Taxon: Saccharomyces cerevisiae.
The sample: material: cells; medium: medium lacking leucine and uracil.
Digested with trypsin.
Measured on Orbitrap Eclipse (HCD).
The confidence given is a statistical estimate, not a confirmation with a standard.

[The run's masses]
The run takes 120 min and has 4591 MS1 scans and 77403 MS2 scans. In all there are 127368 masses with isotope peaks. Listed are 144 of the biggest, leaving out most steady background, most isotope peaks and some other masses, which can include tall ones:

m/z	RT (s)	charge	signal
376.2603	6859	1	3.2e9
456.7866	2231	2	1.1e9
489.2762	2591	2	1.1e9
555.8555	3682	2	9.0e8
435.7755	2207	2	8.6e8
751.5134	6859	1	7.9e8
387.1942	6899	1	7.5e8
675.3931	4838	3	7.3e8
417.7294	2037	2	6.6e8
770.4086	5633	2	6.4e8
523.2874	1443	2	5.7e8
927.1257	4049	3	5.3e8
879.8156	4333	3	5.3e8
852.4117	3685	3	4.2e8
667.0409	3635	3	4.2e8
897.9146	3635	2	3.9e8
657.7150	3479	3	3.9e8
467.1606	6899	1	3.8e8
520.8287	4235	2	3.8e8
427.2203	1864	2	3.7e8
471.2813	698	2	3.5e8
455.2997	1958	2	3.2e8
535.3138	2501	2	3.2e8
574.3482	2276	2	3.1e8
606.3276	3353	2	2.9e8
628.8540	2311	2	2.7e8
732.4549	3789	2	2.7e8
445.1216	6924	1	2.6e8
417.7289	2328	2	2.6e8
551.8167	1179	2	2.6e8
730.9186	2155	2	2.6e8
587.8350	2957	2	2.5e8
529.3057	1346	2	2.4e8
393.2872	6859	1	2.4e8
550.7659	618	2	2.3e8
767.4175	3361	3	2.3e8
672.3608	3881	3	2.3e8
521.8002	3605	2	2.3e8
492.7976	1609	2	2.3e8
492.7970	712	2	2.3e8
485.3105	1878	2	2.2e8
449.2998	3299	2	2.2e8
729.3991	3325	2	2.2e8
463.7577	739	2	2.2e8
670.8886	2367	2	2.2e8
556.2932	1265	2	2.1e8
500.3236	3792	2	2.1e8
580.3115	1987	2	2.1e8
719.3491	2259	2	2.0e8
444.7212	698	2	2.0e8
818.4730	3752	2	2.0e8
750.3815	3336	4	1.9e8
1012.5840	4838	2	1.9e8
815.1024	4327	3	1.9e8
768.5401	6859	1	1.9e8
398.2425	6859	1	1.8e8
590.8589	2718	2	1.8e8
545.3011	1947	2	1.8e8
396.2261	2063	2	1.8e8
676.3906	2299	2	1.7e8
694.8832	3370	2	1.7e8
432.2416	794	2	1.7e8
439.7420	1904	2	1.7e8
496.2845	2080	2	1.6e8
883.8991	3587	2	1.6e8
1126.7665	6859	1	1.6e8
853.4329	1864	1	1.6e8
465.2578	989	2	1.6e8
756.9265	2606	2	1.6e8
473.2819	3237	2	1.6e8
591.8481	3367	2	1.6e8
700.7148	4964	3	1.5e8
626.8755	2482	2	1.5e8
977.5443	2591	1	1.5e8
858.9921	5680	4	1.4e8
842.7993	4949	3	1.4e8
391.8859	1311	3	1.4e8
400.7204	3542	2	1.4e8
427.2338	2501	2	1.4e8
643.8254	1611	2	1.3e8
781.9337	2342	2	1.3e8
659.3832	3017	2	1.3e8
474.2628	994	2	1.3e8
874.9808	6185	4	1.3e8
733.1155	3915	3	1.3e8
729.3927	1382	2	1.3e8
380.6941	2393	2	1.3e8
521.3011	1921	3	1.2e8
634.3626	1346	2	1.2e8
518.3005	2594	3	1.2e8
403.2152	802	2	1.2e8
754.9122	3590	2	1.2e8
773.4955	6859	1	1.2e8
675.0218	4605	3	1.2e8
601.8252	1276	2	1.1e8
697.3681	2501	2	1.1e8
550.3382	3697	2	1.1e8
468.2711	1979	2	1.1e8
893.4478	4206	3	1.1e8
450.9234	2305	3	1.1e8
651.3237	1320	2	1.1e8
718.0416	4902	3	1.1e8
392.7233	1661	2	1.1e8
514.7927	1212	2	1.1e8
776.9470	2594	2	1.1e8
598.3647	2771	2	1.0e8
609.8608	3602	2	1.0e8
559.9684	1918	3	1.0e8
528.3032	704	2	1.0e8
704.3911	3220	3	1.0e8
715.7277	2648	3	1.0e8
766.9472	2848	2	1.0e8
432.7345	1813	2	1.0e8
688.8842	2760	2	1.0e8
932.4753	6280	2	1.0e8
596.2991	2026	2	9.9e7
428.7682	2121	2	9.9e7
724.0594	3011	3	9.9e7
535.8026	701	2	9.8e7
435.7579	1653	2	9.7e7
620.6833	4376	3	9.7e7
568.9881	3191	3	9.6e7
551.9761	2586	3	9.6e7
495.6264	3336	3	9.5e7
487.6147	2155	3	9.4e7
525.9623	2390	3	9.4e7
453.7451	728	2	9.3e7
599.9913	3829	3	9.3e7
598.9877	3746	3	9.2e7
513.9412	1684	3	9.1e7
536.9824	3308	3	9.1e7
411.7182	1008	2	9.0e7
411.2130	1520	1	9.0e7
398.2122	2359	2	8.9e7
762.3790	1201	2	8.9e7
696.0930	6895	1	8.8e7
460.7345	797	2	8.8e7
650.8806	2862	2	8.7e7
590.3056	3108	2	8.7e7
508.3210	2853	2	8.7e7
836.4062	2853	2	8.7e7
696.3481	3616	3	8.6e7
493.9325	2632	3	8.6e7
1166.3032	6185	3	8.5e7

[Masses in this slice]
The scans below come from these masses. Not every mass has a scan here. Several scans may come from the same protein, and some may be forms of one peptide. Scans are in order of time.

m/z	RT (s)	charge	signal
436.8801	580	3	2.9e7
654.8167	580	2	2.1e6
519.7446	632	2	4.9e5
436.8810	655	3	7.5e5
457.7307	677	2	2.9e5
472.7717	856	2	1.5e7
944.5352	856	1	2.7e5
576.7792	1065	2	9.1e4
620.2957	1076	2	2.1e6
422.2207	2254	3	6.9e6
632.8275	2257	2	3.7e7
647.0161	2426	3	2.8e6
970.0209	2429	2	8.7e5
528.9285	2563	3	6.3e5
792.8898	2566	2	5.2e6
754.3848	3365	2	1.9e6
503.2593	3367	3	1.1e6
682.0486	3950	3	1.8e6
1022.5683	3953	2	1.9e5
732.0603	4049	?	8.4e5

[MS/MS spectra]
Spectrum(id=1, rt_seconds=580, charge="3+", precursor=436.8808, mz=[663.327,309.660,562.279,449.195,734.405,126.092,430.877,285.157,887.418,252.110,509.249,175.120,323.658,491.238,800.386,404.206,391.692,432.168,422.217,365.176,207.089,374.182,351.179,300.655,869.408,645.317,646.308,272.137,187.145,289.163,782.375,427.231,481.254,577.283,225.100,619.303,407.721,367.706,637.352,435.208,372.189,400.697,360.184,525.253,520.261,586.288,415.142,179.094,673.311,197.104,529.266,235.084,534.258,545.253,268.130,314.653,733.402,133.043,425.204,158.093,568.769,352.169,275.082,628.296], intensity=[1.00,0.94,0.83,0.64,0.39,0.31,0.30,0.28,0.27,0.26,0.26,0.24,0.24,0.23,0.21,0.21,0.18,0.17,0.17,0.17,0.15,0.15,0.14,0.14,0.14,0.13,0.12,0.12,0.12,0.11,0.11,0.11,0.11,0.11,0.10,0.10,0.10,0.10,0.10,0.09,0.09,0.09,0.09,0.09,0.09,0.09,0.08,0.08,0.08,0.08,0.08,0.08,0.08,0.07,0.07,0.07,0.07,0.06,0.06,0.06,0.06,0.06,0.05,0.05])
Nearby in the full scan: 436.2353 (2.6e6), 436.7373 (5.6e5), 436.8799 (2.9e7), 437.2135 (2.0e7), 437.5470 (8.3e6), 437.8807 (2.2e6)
Top candidate: HNK(ac)SHTLC(cam)NR - secure
Protein: Large ribosomal subunit protein eL37A (RPL37A, P49166) (or a close relative)
Ions assigned: imm. K(ac)-NH3 126.092; imm. C(cam) 133.043; y1-NH3 158.093; y1 175.120; y3(2+) 225.100; b2-NH3 235.084; b2 252.110; y2-NH3 272.137; int(C(cam)N) 275.082; int(NK(ac)) 285.157; y2 289.163; b5-H2O(2+) 314.653; b5(2+) 323.658; b6-H2O(2+) 365.176; int(NK(ac)S) 372.189; b6(2+) 374.182; y6-H2O(2+) 391.692; y6(2+) 400.697; b3-H2O 404.206; b3 422.217; prec-H2O(3+) 430.877; y3-NH3 432.168; y7-H2O(2+) 435.208; y3 449.195; a4 481.254; b4-H2O 491.238; b4 509.249; y8-H2O(2+) 520.261; y8(2+) 529.266; y4-NH3 545.253; y4 562.279; y9-H2O(2+) 577.283; y9(2+) 586.288; b5-H2O 628.296; y5-H2O 645.317; b5 646.308; y5 663.327; y6-H2O 782.375; y6 800.386; y7-H2O 869.408; y7 887.418

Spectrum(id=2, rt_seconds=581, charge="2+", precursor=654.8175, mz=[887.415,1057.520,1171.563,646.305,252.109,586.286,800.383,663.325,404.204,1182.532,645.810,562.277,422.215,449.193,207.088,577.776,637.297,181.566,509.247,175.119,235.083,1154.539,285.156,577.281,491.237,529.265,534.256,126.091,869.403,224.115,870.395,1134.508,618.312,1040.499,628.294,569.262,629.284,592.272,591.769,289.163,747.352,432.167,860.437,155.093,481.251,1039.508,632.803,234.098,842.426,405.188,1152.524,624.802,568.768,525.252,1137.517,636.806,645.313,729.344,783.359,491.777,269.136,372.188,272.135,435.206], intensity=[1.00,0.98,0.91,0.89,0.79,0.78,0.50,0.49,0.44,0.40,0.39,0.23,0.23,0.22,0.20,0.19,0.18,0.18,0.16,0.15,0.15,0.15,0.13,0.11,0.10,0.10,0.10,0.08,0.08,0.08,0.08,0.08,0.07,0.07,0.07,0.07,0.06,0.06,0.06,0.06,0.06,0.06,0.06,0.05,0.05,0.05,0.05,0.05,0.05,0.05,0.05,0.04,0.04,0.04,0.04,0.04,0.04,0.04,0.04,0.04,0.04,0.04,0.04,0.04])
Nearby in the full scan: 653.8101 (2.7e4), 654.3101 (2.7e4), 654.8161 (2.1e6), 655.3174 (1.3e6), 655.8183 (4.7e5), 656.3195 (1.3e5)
Same neutral mass as scan 1, at another charge and at about the same time. Shared peaks include scan 1's y2, y3, y4, y5, y6, y7, y8(2+) and y9(2+).
Top candidate: HNK(ac)SHTLC(cam)NR - secure
Protein: Large ribosomal subunit protein eL37A (RPL37A, P49166) (or a close relative)
Ions assigned: imm. K(ac)-NH3 126.091; y1 175.119; a2 224.115; b2-H2O 234.098; b2-NH3 235.083; b2 252.109; y2-NH3 272.135; int(NK(ac)) 285.156; y2 289.163; int(NK(ac)S) 372.188; b3-H2O 404.204; b3-NH3 405.188; b3 422.215; y3-NH3 432.167; y7-H2O(2+) 435.206; y3 449.193; a4 481.251; b4-H2O 491.237; b4 509.247; y8(2+) 529.265; y4 562.277; y9-H2O(2+) 577.281; y9-NH3(2+) 577.776; y9(2+) 586.286; a5 618.312; b5-H2O 628.294; b5-NH3 629.284; y5-H2O 645.313; prec-H2O(2+) 645.810; b5 646.305; y5 663.325; b6-H2O 729.344; b6 747.352; y6-NH3 783.359; y6 800.383; b7-H2O 842.426; b7 860.437; y7-H2O 869.403; y7-NH3 870.395; y7 887.415; y8-H2O 1039.508; y8-NH3 1040.499; y8 1057.520; b9 1134.508; y9-NH3 1154.539; y9 1171.563

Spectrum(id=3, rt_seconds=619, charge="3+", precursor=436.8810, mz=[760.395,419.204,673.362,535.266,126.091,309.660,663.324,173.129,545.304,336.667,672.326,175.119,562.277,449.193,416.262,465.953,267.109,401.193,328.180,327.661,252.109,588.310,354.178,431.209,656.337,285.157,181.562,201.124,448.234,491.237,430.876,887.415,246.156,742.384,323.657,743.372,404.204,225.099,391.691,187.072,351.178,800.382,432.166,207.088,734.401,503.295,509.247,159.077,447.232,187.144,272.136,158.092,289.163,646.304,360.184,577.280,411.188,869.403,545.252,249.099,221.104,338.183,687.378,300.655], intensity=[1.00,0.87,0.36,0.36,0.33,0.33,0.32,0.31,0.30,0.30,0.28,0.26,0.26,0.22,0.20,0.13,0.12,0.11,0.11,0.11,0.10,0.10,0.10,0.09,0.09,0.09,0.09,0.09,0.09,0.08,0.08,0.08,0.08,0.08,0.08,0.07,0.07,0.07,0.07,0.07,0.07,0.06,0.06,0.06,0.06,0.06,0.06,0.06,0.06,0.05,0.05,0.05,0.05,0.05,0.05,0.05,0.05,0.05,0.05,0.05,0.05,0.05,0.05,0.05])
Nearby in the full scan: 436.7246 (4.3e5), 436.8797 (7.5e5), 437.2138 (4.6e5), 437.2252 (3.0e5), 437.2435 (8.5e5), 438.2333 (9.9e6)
Same precursor as scan 1. Shared peaks include that scan's y1, y2, y3, y3(2+), y4, y5, y6 and y7.
Top candidate: HNK(ac)SHTLC(cam)NR - secure
Protein: Large ribosomal subunit protein eL37A (RPL37A, P49166) (or a close relative)
Ions assigned: imm. K(ac)-NH3 126.091; y1-NH3 158.092; y1 175.119; y3(2+) 225.099; b2 252.109; y2-NH3 272.136; y2 289.163; b5(2+) 323.657; y6-H2O(2+) 391.691; b3-H2O 404.204; prec-H2O(3+) 430.876; prec-H2O(3+) M+1 431.209; y3-NH3 432.166; y3 449.193; b4-H2O 491.237; b4 509.247; y4-NH3 545.252; y4 562.277; y9-H2O(2+) 577.280; b5 646.304; y5 663.324; y6 800.382; y7-H2O 869.403; y7 887.415
Probably mixed in: TVHSLC(cam)R [z=2] - b2 201.124; b3 338.183; y3 448.234; y4 535.266; y5 672.326

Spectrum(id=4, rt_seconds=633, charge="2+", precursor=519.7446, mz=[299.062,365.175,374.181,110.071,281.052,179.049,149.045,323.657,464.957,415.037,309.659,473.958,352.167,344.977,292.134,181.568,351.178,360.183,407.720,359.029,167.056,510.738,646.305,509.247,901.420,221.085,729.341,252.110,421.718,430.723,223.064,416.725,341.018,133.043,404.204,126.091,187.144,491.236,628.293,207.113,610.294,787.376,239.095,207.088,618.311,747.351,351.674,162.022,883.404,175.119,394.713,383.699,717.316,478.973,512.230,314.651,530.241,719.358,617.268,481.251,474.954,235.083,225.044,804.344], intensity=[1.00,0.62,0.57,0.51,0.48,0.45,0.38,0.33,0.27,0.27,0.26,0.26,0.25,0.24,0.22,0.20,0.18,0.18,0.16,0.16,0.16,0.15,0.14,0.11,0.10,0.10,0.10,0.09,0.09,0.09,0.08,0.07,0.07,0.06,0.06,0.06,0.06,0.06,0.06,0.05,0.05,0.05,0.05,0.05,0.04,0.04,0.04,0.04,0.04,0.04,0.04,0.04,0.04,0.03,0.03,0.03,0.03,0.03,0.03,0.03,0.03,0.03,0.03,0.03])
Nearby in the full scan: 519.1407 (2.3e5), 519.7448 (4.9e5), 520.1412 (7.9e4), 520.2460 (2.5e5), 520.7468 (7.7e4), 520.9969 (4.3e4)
Against scan 2, the neutral mass is about 270.15 Da lighter. Recurring here: that scan's b2, b4, b5 and b6. Moved by the same mass: scan 2's y3 to 179.049 (y1 here), y4 to 292.134 (y2 here), y6 to 530.241 (y4 here), y7 to 617.268 (y5 here), y8 to 787.376 (y6 here).
Top candidate: HNK(ac)SHTLC(cam) - secure
Protein: Large ribosomal subunit protein eL37A (RPL37A, P49166) (or a close relative)
Ions assigned: imm. H 110.071; imm. K(ac)-NH3 126.091; imm. C(cam) 133.043; y1 179.049; b2-NH3 235.083; b2 252.110; y2 292.134; b5-H2O(2+) 314.651; b5(2+) 323.657; b6-H2O(2+) 365.175; b6(2+) 374.181; b3-H2O 404.204; b7-H2O(2+) 421.718; b7(2+) 430.723; a4 481.251; b4-H2O 491.236; b4 509.247; prec-H2O(2+) 510.738; y4-H2O 512.230; y4 530.241; y5 617.268; a5 618.311; b5-H2O 628.293; b5 646.305; a6 719.358; b6-H2O 729.341; b6 747.351; y6 787.376; y7-H2O 883.404; y7 901.420

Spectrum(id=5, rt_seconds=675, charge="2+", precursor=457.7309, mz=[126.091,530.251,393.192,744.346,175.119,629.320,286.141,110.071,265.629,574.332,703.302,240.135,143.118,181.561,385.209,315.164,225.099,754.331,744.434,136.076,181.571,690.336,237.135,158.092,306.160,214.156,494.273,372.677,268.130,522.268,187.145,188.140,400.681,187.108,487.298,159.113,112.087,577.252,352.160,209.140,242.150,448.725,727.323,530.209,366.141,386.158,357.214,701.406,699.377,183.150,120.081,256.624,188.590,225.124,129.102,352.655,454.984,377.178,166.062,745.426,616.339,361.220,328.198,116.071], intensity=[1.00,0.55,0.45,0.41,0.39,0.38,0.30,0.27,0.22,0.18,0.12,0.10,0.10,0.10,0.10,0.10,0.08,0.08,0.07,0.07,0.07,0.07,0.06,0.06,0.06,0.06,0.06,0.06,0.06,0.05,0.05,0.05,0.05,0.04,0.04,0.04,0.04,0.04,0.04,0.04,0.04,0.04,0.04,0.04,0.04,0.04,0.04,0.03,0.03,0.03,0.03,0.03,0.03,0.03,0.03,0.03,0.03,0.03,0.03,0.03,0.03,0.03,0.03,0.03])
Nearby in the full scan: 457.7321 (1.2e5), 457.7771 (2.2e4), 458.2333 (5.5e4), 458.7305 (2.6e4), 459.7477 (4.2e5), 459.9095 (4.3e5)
Top candidate: K(ac)DVHSMR - probable
Protein: Protein GVP36 (GVP36, P40531)
Ions assigned: imm. H 110.071; imm. R-NH3 112.087; imm. K(ac)-NH3 126.091; a1 143.118; y1-NH3 158.092; y1 175.119; int(VH-CO) 209.140; int(HS) 225.099; int(VH) 237.135; y4-H2O(2+) 256.624; y4(2+) 265.629; b2-H2O 268.130; b2 286.141; y2 306.160; y5(2+) 315.164; int(DVH) 352.160; a3 357.214; y6(2+) 372.677; b3 385.209; y3 393.192; prec-H2O(2+) 448.725; a4 494.273; b4 522.268; y4 530.251; y5 629.320; y6-NH3 727.323; y6 744.346

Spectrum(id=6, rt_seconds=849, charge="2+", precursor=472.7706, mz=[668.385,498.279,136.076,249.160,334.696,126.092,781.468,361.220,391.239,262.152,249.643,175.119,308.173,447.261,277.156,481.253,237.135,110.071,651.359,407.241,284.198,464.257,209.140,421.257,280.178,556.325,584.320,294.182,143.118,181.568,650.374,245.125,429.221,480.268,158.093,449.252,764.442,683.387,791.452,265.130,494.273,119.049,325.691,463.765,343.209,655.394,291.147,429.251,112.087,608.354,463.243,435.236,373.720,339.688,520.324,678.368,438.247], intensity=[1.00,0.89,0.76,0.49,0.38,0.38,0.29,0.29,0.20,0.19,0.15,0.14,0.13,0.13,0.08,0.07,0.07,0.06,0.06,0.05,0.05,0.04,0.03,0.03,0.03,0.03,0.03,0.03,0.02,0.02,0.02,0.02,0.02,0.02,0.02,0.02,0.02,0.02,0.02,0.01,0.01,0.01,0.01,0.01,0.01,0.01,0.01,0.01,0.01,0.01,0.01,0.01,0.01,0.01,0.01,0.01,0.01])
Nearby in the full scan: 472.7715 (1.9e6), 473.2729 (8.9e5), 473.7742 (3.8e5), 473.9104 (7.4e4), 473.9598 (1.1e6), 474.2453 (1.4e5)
Top candidate: YLK(ac)HVSR - secure
Protein: Large ribosomal subunit protein eL37A (RPL37A, P49166) (or a close relative)
Ions assigned: imm. H 110.071; imm. R-NH3 112.087; imm. K(ac)-NH3 126.092; imm. Y 136.076; imm. K(ac) 143.118; y1-NH3 158.093; y1 175.119; int(HV-CO) 209.140; int(HV) 237.135; y2-NH3 245.125; a2 249.160; y4(2+) 249.643; y2 262.152; b2 277.156; int(K(ac)H-CO) 280.178; int(LK(ac)) 284.198; int(K(ac)H) 308.173; y5-H2O(2+) 325.691; y5(2+) 334.696; y3-H2O 343.209; y3 361.220; y6(2+) 391.239; int(K(ac)HV) 407.241; int(LK(ac)H) 421.257; b3-H2O 429.251; b3 447.261; prec-H2O(2+) 463.765; prec-NH3(2+) 464.257; y4-H2O 480.268; y4-NH3 481.253; int(K(ac)HVS) 494.273; y4 498.279; int(LK(ac)HV) 520.324; a4 556.325; b4 584.320; y5-H2O 650.374; y5-NH3 651.359; a5 655.394; y5 668.385; b5 683.387; y6-NH3 764.442; y6 781.468

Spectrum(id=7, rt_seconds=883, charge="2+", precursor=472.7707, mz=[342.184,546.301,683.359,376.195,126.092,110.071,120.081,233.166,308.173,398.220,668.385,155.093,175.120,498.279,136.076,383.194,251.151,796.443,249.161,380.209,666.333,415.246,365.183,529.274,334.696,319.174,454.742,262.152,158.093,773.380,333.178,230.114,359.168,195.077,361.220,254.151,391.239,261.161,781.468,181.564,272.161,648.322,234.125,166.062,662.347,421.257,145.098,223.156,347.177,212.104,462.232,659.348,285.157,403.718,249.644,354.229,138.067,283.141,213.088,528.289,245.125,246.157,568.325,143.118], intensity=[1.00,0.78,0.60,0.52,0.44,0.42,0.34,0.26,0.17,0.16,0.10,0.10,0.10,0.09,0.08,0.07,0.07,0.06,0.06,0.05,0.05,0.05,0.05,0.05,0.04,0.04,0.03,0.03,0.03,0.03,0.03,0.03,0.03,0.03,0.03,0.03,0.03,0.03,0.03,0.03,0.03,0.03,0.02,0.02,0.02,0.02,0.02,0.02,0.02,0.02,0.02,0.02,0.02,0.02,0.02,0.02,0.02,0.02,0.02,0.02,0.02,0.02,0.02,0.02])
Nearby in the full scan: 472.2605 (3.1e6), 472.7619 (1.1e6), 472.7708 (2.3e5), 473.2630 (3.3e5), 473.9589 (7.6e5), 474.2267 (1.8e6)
The same precursor as scan 6. The peaks in common include scan 6's y2, y3, y4, y4(2+), y5, y5(2+), y6 and y6(2+).
Top candidate: YLK(ac)HVSR - secure
Protein: Large ribosomal subunit protein eL37A (RPL37A, P49166) (or a close relative)
Ions assigned: imm. H 110.071; imm. K(ac)-NH3 126.092; imm. Y 136.076; imm. K(ac) 143.118; y1-NH3 158.093; y1 175.120; y2-NH3 245.125; a2 249.161; y4(2+) 249.644; y2 262.152; y5(2+) 334.696; y3 361.220; y6(2+) 391.239; y4 498.279; y5 668.385; y6 781.468

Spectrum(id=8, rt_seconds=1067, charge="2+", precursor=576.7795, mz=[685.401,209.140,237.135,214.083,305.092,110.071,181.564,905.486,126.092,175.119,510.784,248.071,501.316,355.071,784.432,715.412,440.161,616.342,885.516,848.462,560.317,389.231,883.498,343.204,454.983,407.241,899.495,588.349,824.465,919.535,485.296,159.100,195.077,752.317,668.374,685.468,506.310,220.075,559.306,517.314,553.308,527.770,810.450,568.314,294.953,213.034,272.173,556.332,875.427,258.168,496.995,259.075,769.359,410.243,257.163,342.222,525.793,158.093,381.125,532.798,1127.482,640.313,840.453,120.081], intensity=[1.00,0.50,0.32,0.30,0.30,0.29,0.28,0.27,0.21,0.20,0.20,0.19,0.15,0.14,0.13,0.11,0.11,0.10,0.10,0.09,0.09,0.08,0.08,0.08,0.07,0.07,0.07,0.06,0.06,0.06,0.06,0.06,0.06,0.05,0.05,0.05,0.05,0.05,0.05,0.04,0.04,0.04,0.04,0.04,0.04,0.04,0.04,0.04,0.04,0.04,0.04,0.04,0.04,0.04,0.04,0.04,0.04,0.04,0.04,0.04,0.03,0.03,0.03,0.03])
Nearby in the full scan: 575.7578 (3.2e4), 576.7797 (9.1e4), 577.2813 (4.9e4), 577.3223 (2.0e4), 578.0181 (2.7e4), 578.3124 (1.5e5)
Top candidate: SC(cam)GYPAAK(ac)TR - secure
Protein: Large ribosomal subunit protein eL37A (RPL37A, P49166)
Ions assigned: imm. K(ac)-NH3 126.092; y1-NH3 158.093; y1 175.119; a2 220.075; b2 248.071; b3 305.092; y6(2+) 343.204; int(C(cam)GY) 381.125; int(PAAK(ac)) 410.243; y4 517.314; y5 588.349; y6-NH3 668.374; y6 685.401; y7 848.462; y8 905.486

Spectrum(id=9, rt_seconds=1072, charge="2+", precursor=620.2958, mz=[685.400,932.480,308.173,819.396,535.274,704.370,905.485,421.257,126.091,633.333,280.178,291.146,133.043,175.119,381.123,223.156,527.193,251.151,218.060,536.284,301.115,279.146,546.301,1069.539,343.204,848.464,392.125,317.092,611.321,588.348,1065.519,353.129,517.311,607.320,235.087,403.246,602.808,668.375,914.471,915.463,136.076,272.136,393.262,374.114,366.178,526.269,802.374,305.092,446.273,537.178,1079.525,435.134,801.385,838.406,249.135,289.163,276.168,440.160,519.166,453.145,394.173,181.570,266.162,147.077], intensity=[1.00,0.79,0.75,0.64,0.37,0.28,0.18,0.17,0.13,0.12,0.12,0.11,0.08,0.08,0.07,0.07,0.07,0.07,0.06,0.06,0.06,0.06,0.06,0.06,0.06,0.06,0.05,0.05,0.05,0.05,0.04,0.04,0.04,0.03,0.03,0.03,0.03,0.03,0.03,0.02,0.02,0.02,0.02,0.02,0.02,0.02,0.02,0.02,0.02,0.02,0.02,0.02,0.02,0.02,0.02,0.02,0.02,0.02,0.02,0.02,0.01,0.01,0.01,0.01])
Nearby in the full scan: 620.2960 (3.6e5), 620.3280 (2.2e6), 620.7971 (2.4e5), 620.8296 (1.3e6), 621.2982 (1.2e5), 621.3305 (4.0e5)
Against scan 8, this peptide measures about 87.03 Da heavier. Recurring here: scan 8's y1, y4, y5, y6, y6(2+), y7 and y8. Moved by the same mass: scan 8's b3 to 392.125 (b4 here).
Top candidate: SSC(cam)GYPAAK(ac)TR - secure
Protein: Large ribosomal subunit protein eL37A (RPL37A, P49166)
Ions assigned: imm. K(ac)-NH3 126.091; imm. C(cam) 133.043; imm. Y 136.076; a2 147.077; y1 175.119; y2 276.168; int(SC(cam)G) 305.092; b3-H2O 317.092; y6(2+) 343.204; b4-H2O 374.114; int(C(cam)GY) 381.123; b4 392.125; y3 446.273; y4 517.311; b5-H2O 537.178; y5 588.348; y6-NH3 668.375; y6 685.400; y7 848.464; y8 905.485; y9 1065.519

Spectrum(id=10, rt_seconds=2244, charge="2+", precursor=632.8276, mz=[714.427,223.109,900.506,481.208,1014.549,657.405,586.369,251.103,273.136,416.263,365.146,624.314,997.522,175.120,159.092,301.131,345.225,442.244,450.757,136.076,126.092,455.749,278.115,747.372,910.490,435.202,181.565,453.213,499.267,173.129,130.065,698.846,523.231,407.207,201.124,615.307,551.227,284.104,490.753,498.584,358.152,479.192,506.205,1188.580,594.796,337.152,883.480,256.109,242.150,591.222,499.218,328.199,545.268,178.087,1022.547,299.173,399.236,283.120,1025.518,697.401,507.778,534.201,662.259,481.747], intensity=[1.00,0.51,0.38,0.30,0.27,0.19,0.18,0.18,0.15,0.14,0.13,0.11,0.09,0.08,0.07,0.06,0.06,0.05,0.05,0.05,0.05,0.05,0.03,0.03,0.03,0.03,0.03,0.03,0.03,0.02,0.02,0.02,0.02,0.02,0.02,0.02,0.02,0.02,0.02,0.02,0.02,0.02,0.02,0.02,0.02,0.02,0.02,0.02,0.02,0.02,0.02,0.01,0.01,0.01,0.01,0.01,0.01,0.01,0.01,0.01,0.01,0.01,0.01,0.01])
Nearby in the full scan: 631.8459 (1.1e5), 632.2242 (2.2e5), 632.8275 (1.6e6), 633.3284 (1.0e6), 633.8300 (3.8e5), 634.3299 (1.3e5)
Top candidate: SYNWGAK(ac)AK(ac)R - probable
Protein: Large ribosomal subunit protein eL37A (RPL37A, P49166)
Ions assigned: imm. K(ac)-NH3 126.092; imm. Y 136.076; imm. W 159.092; y1 175.120; a2 223.109; int(AK(ac)) 242.150; b2 251.103; int(NW-CO) 273.136; int(YN) 278.115; int(GAK(ac)) 299.173; int(NW) 301.131; y2-NH3 328.199; a3 337.152; y2 345.225; int(NWG) 358.152; b3 365.146; y3-NH3 399.236; y3 416.263; y7-NH3(2+) 442.244; y7(2+) 450.757; y8-NH3(2+) 499.267; y8(2+) 507.778; a4 523.231; b4-NH3 534.201; b4 551.227; y4 586.369; b5-NH3 591.222; prec-NH3(2+) 624.314; y5 657.405; b6-NH3 662.259; y6-NH3 697.401; y6 714.427; y7-NH3 883.480; y7 900.506; y8-NH3 997.522; y8 1014.549

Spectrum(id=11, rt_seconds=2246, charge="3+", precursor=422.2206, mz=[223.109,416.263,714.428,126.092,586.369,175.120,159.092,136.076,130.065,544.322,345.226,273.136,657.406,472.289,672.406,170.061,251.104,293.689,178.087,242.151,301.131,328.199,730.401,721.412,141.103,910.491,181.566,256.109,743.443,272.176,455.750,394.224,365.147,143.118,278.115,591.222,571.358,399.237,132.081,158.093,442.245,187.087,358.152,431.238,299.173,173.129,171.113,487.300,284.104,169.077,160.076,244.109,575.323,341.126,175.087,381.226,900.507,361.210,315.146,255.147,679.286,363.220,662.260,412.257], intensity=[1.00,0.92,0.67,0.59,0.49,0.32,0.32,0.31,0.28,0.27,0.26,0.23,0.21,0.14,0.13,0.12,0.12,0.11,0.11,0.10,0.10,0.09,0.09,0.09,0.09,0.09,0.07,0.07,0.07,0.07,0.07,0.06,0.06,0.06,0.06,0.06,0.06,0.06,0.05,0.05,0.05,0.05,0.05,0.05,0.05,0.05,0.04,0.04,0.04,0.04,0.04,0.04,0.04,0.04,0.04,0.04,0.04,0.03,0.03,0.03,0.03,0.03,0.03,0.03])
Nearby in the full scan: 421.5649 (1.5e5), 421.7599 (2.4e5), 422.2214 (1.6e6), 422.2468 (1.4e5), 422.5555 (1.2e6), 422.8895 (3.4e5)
Same neutral mass as scan 10, in a different charge state and at about the same time. The peaks in common include scan 10's b3, y1, y2, y3, y4, y5, y6 and y7.
Top candidate: SYNWGAK(ac)AK(ac)R - probable
Protein: Large ribosomal subunit protein eL37A (RPL37A, P49166)
Ions assigned: imm. K(ac)-NH3 126.092; imm. Y 136.076; imm. K(ac) 143.118; y1-NH3 158.093; imm. W 159.092; y1 175.120; a2 223.109; int(AK(ac)) 242.151; int(WG) 244.109; b2 251.104; int(NW-CO) 273.136; int(YN) 278.115; y4(2+) 293.689; int(GAK(ac)) 299.173; int(NW) 301.131; int(WGA) 315.146; y2-NH3 328.199; y2 345.226; int(NWG) 358.152; b3 365.147; y3-NH3 399.237; int(K(ac)AK(ac)) 412.257; y3 416.263; y7-NH3(2+) 442.245; y4 586.369; b5-NH3 591.222; y5 657.406; b6-NH3 662.260; b6 679.286; y6 714.428; y7 900.507

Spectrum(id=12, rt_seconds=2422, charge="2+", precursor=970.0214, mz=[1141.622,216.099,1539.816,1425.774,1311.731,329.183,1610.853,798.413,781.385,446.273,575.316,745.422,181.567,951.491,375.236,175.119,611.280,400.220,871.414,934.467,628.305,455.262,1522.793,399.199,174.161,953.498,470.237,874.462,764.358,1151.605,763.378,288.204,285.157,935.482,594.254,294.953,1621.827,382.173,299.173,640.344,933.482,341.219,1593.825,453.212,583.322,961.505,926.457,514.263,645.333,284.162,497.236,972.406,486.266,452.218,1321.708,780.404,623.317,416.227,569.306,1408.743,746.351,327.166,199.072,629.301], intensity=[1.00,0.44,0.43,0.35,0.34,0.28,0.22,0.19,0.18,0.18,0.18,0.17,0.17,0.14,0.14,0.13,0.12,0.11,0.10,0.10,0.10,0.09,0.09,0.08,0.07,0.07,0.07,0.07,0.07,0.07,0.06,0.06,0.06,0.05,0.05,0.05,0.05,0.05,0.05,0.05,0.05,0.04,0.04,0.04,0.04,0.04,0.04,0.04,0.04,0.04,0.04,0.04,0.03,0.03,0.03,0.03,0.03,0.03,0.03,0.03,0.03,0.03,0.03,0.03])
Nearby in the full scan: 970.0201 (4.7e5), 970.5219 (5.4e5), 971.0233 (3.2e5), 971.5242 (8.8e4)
Top candidate: TNLANNK(ac)K(ac)PEK(ac)EASLR - probable
Protein: Protein GVP36 (GVP36, P40531)
Ions assigned: y1 175.119; b2-NH3 199.072; b2 216.099; int(NK(ac)) 285.157; y2 288.204; int(NLA) 299.173; b3 329.183; int(K(ac)K(ac)) 341.219; y3 375.236; int(NNK(ac)) 399.199; b4 400.220; y4 446.273; int(NK(ac)K(ac)) 455.262; int(ANNK(ac)) 470.237; y8(2+) 486.266; b5-NH3 497.236; b5 514.263; int(NNK(ac)K(ac)) 569.306; y5 575.316; b6-NH3 611.280; b6 628.305; y6 745.422; b7-H2O 780.404; b7-NH3 781.385; b7 798.413; y7 874.462; b8-NH3 951.491; prec-NH3(2+) 961.505; y9 1141.622; y10 1311.731; y11-NH3 1408.743; y11 1425.774; y12-NH3 1522.793; y12 1539.816; y13-NH3 1593.825; y13 1610.853

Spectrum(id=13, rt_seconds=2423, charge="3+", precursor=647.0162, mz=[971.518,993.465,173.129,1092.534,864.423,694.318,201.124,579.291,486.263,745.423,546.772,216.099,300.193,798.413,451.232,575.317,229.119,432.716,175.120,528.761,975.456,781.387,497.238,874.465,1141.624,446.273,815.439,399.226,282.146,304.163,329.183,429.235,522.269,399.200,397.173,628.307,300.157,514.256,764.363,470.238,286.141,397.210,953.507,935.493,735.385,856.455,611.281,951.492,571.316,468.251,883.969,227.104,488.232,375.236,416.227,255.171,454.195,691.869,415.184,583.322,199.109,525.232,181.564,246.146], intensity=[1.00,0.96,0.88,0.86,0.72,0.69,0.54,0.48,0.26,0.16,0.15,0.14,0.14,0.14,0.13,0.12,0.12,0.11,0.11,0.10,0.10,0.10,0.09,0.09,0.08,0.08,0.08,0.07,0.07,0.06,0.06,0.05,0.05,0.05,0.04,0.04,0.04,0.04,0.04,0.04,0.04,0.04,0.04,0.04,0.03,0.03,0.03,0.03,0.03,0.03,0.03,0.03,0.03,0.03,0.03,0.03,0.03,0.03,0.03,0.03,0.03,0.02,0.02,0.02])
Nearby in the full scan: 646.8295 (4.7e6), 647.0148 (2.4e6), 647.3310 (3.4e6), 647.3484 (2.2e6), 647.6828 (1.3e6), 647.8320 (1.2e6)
Same neutral mass as scan 12, at another charge and at about the same time. The peaks in common include that scan's y1, y3, y4, y5, y6, y7, y8(2+) and y9.
Top candidate: TNLANNK(ac)K(ac)PEK(ac)EASLR - probable
Protein: Protein GVP36 (GVP36, P40531)
Ions assigned: y1 175.120; b2 216.099; b3 329.183; y3 375.236; int(K(ac)PE) 397.210; int(NNK(ac)) 399.200; y4 446.273; int(ANNK(ac)) 470.238; y8(2+) 486.263; b5-NH3 497.238; y9(2+) 571.316; y5 575.317; b6-NH3 611.281; b6 628.307; y6 745.423; b7-NH3 781.387; b7 798.413; y7-H2O 856.455; y7 874.465; b8-NH3 951.492; y8-H2O 953.507; y8 971.518; y9 1141.624

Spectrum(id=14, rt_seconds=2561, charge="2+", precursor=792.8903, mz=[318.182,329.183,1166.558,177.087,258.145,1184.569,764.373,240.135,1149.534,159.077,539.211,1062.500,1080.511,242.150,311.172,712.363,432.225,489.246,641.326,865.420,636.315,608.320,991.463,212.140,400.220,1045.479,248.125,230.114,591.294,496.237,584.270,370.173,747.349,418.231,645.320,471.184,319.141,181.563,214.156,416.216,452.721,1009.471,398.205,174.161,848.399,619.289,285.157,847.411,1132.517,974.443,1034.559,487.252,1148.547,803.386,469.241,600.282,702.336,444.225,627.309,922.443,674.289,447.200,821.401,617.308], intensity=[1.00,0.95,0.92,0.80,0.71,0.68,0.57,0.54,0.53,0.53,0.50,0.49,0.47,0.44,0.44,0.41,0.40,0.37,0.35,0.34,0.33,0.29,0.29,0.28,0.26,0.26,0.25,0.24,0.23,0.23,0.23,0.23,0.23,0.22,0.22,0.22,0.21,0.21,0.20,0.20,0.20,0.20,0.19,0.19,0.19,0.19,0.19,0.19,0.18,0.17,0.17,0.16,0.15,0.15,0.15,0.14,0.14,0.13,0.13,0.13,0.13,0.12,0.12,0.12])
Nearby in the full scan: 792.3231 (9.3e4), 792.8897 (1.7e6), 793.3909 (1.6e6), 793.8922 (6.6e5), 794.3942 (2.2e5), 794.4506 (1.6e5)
Top candidate: FK(ac)NGFQTGSASK(ac)ASA - probable
Protein: Large ribosomal subunit protein eL37A (RPL37A, P49166)
Ions assigned: y2-H2O 159.077; y2 177.087; int(K(ac)A-CO) 214.156; y3-H2O 230.114; int(SK(ac)-H2O) 240.135; int(K(ac)A) 242.150; y3 248.125; int(SK(ac)) 258.145; int(K(ac)N) 285.157; int(ASK(ac)-H2O) 311.172; b2 318.182; int(NGF) 319.141; int(ASK(ac)) 329.183; y4-H2O 400.220; int(SASK(ac)) 416.216; y4 418.231; b3 432.225; int(NGFQ) 447.200; b8-H2O(2+) 452.721; y5-H2O 487.252; b4 489.246; b9-H2O(2+) 496.237; b11(2+) 584.270; a5 608.320; b5-NH3 619.289; b5 636.315; y7-H2O 645.320; y8-H2O 702.336; b6-NH3 747.349; b6 764.373; y9-H2O 803.386; y9 821.401; b7-H2O 847.411; b7-NH3 848.399; b7 865.420; b8 922.443; b9-H2O 991.463; b9 1009.471; b10-H2O 1062.500; b10 1080.511; b11-H2O 1149.534

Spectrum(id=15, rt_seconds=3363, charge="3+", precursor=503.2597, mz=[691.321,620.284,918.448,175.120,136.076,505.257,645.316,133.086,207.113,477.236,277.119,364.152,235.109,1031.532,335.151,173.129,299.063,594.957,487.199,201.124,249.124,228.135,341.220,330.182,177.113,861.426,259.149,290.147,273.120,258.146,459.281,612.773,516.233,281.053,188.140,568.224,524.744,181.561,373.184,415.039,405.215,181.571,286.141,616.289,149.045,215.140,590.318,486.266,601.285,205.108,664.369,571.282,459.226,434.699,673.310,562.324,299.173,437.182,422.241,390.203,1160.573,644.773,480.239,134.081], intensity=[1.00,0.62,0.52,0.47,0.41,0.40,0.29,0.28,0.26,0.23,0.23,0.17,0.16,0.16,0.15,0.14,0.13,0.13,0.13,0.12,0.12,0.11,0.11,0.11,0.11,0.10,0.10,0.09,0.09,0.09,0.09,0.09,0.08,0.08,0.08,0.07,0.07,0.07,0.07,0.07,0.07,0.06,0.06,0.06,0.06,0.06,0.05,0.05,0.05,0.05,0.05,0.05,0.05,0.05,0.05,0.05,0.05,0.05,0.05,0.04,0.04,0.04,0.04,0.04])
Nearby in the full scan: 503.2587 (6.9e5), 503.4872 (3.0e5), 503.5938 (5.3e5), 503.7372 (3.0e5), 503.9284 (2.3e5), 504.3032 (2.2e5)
Top candidate: LSFEIGK(ac)ADK(ac)C(cam)R - probable
Protein: Protein GVP36 (GVP36, P40531)
Ions assigned: a2 173.129; y1 175.120; b2 201.124; int(SF-CO) 207.113; int(GK(ac)) 228.135; int(SF) 235.109; int(FE-CO) 249.124; int(DK(ac)-CO) 258.146; int(FE) 277.119; int(DK(ac)) 286.141; int(GK(ac)A) 299.173; b3-H2O 330.182; y2 335.151; int(IGK(ac)) 341.220; int(SFE) 364.152; int(FEI) 390.203; b4-H2O 459.226; b4 477.236; y3 505.257; a5 562.324; b5 590.318; y4 620.284; y10-H2O(2+) 645.316; y5-H2O 673.310; y5 691.321; y6 861.426; y7 918.448; y8 1031.532; y9 1160.573

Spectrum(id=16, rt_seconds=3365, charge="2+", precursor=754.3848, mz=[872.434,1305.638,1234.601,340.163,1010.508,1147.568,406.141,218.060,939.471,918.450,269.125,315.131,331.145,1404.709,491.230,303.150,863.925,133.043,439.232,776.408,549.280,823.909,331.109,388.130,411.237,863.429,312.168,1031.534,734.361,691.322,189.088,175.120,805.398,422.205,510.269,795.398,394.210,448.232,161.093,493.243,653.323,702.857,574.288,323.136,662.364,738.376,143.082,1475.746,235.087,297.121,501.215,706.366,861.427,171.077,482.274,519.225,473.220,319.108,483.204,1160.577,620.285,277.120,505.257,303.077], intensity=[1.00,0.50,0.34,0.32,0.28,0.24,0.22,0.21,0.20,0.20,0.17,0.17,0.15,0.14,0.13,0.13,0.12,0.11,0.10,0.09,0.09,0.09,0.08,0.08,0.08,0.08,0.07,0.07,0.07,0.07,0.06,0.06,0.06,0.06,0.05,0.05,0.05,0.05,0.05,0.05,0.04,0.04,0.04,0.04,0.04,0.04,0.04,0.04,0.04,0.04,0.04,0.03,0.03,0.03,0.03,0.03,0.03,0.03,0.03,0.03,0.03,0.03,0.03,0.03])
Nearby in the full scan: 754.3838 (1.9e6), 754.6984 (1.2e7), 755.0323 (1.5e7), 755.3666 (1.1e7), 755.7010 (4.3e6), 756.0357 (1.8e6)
Top candidate: LSFEIGK(ac)ADK(ac)C(cam)R - uncertain
Protein: Protein GVP36 (GVP36, P40531), if the peptide is right
Ions assigned: imm. C(cam) 133.043; y1 175.120; y3 505.257; y4 620.285; y5 691.322; y6 861.427; y7 918.450; y8 1031.534; y9 1160.577

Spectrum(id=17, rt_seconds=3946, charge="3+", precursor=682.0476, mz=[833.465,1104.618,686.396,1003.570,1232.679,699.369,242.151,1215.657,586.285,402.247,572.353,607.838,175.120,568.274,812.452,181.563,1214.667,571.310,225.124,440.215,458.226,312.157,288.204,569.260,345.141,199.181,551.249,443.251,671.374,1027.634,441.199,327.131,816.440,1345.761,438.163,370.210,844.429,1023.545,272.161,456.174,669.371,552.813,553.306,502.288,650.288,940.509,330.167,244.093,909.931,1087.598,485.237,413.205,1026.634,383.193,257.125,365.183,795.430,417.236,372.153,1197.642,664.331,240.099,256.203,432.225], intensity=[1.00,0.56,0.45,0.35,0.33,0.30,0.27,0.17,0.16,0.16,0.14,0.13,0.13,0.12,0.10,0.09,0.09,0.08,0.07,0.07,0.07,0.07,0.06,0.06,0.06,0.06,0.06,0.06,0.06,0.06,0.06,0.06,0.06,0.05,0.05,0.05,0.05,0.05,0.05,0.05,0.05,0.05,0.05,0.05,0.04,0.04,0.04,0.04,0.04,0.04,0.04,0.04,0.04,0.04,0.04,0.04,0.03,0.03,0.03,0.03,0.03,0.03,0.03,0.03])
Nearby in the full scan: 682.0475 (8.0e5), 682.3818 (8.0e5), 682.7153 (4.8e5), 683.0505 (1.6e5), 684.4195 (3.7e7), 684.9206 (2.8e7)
Top candidate: IQQDTLIQTK(ac)FNK(ac)NLR - probable
Protein: Protein GVP36 (GVP36, P40531)
Ions assigned: y1 175.120; b2-NH3 225.124; b2 242.151; int(QD) 244.093; int(QQ) 257.125; int(TK(ac)) 272.161; y2 288.204; int(DTL-H2O) 312.157; int(QDT-H2O) 327.131; int(DTL) 330.167; int(QDT) 345.141; b3 370.210; int(QQD) 372.153; y3 402.247; y6(2+) 417.236; int(K(ac)FN) 432.225; int(DTLI) 443.251; int(QDTL) 458.226; b4 485.237; y7(2+) 502.288; y8(2+) 552.813; b5-H2O 568.274; b5-NH3 569.260; y4 572.353; b5 586.285; y9-H2O(2+) 607.838; y5-NH3 669.371; a6 671.374; y5 686.396; b6 699.369; b7-NH3 795.430; b7 812.452; y6-NH3 816.440; y6 833.465; b8 940.509; y7 1003.570; b9-H2O 1023.545; y8-NH3 1087.598; y8 1104.618; y9-H2O 1214.667; y9-NH3 1215.657; y9 1232.679; y10 1345.761

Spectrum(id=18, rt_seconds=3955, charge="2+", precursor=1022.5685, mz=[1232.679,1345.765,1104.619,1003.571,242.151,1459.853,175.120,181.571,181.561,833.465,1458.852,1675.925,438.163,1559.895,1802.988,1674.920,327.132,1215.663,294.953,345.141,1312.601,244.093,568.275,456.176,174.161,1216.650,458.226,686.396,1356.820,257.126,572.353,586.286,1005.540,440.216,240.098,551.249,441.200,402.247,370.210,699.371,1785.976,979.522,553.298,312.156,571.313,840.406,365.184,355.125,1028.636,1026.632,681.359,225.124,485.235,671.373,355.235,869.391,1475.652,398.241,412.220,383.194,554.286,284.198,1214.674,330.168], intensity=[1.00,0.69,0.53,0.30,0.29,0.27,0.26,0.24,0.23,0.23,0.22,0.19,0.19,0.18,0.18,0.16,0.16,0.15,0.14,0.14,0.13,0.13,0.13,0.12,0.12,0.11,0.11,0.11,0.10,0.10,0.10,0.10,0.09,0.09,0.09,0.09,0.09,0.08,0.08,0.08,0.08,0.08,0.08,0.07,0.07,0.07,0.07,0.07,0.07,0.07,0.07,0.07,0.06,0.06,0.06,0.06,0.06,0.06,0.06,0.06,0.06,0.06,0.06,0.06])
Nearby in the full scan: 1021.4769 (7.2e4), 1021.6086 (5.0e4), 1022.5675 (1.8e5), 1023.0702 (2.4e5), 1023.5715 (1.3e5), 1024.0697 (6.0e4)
The same neutral mass as scan 17, in a different charge state and at about the same time. Recurring here: that scan's y3, y4, y5, y6, y7, y8, y9 and y10.
Top candidate: IQQDTLIQTK(ac)FNK(ac)NLR - probable
Protein: Protein GVP36 (GVP36, P40531)
Ions assigned: y1 175.120; b2-NH3 225.124; b2 242.151; int(QD) 244.093; int(QQ) 257.126; int(DTL-H2O) 312.156; int(QDT-H2O) 327.132; int(DTL) 330.168; int(QDT) 345.141; int(LIQ) 355.235; b3 370.210; int(K(ac)NL) 398.241; y3 402.247; int(QDTL) 458.226; b4 485.235; b5-H2O 568.275; y4 572.353; b5 586.286; a6 671.373; b6-H2O 681.359; y5 686.396; b6 699.371; y6 833.465; y7 1003.571; y8 1104.619; y9-H2O 1214.674; y9-NH3 1215.663; y9 1232.679; y10 1345.765; y11 1458.852; y11 M+1 1459.853; y12 1559.895; y13 1674.920; y13 M+1 1675.925; y14 1802.988

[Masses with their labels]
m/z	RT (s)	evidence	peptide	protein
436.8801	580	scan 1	HNK(ac)SHTLC(cam)NR	RPL37A (or a close relative)
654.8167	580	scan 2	HNK(ac)SHTLC(cam)NR	RPL37A (or a close relative)
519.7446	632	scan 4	HNK(ac)SHTLC(cam)	RPL37A (or a close relative)
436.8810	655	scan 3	HNK(ac)SHTLC(cam)NR	RPL37A (or a close relative)
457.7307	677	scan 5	K(ac)DVHSMR	GVP36
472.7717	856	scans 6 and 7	YLK(ac)HVSR	RPL37A (or a close relative)
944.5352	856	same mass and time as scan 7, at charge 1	YLK(ac)HVSR	RPL37A (or a close relative)
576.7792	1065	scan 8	SC(cam)GYPAAK(ac)TR	RPL37A
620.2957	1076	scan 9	SSC(cam)GYPAAK(ac)TR	RPL37A
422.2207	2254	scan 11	SYNWGAK(ac)AK(ac)R	RPL37A
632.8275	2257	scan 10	SYNWGAK(ac)AK(ac)R	RPL37A
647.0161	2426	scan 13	TNLANNK(ac)K(ac)PEK(ac)EASLR	GVP36
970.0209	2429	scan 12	TNLANNK(ac)K(ac)PEK(ac)EASLR	GVP36
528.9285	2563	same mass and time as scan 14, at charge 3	FK(ac)NGFQTGSASK(ac)ASA	RPL37A
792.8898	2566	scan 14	FK(ac)NGFQTGSASK(ac)ASA	RPL37A
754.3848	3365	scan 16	LSFEIGK(ac)ADK(ac)C(cam)R (only a guess)	GVP36, if the peptide is right
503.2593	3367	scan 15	LSFEIGK(ac)ADK(ac)C(cam)R	GVP36
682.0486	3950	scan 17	IQQDTLIQTK(ac)FNK(ac)NLR	GVP36
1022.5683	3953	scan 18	IQQDTLIQTK(ac)FNK(ac)NLR	GVP36
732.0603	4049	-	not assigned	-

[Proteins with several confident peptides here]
- Scans 1, 2, 3, 4, 6, 7, 8, 9, 10, 11 and 14: 7 peptides of Large ribosomal subunit protein eL37A (RPL37A, P49166). These scans cover residues 12-21, 35-55, 66-72 and 74-88 of its 88 residues. 3 of the peptides could also come from a close relative.
- Scans 5, 12, 13, 15, 17 and 18: 4 peptides of Protein GVP36 (GVP36, P40531). These scans cover residues 179-194, 197-215 and 223-238 of its 326 residues. Scan 16 may belong here too.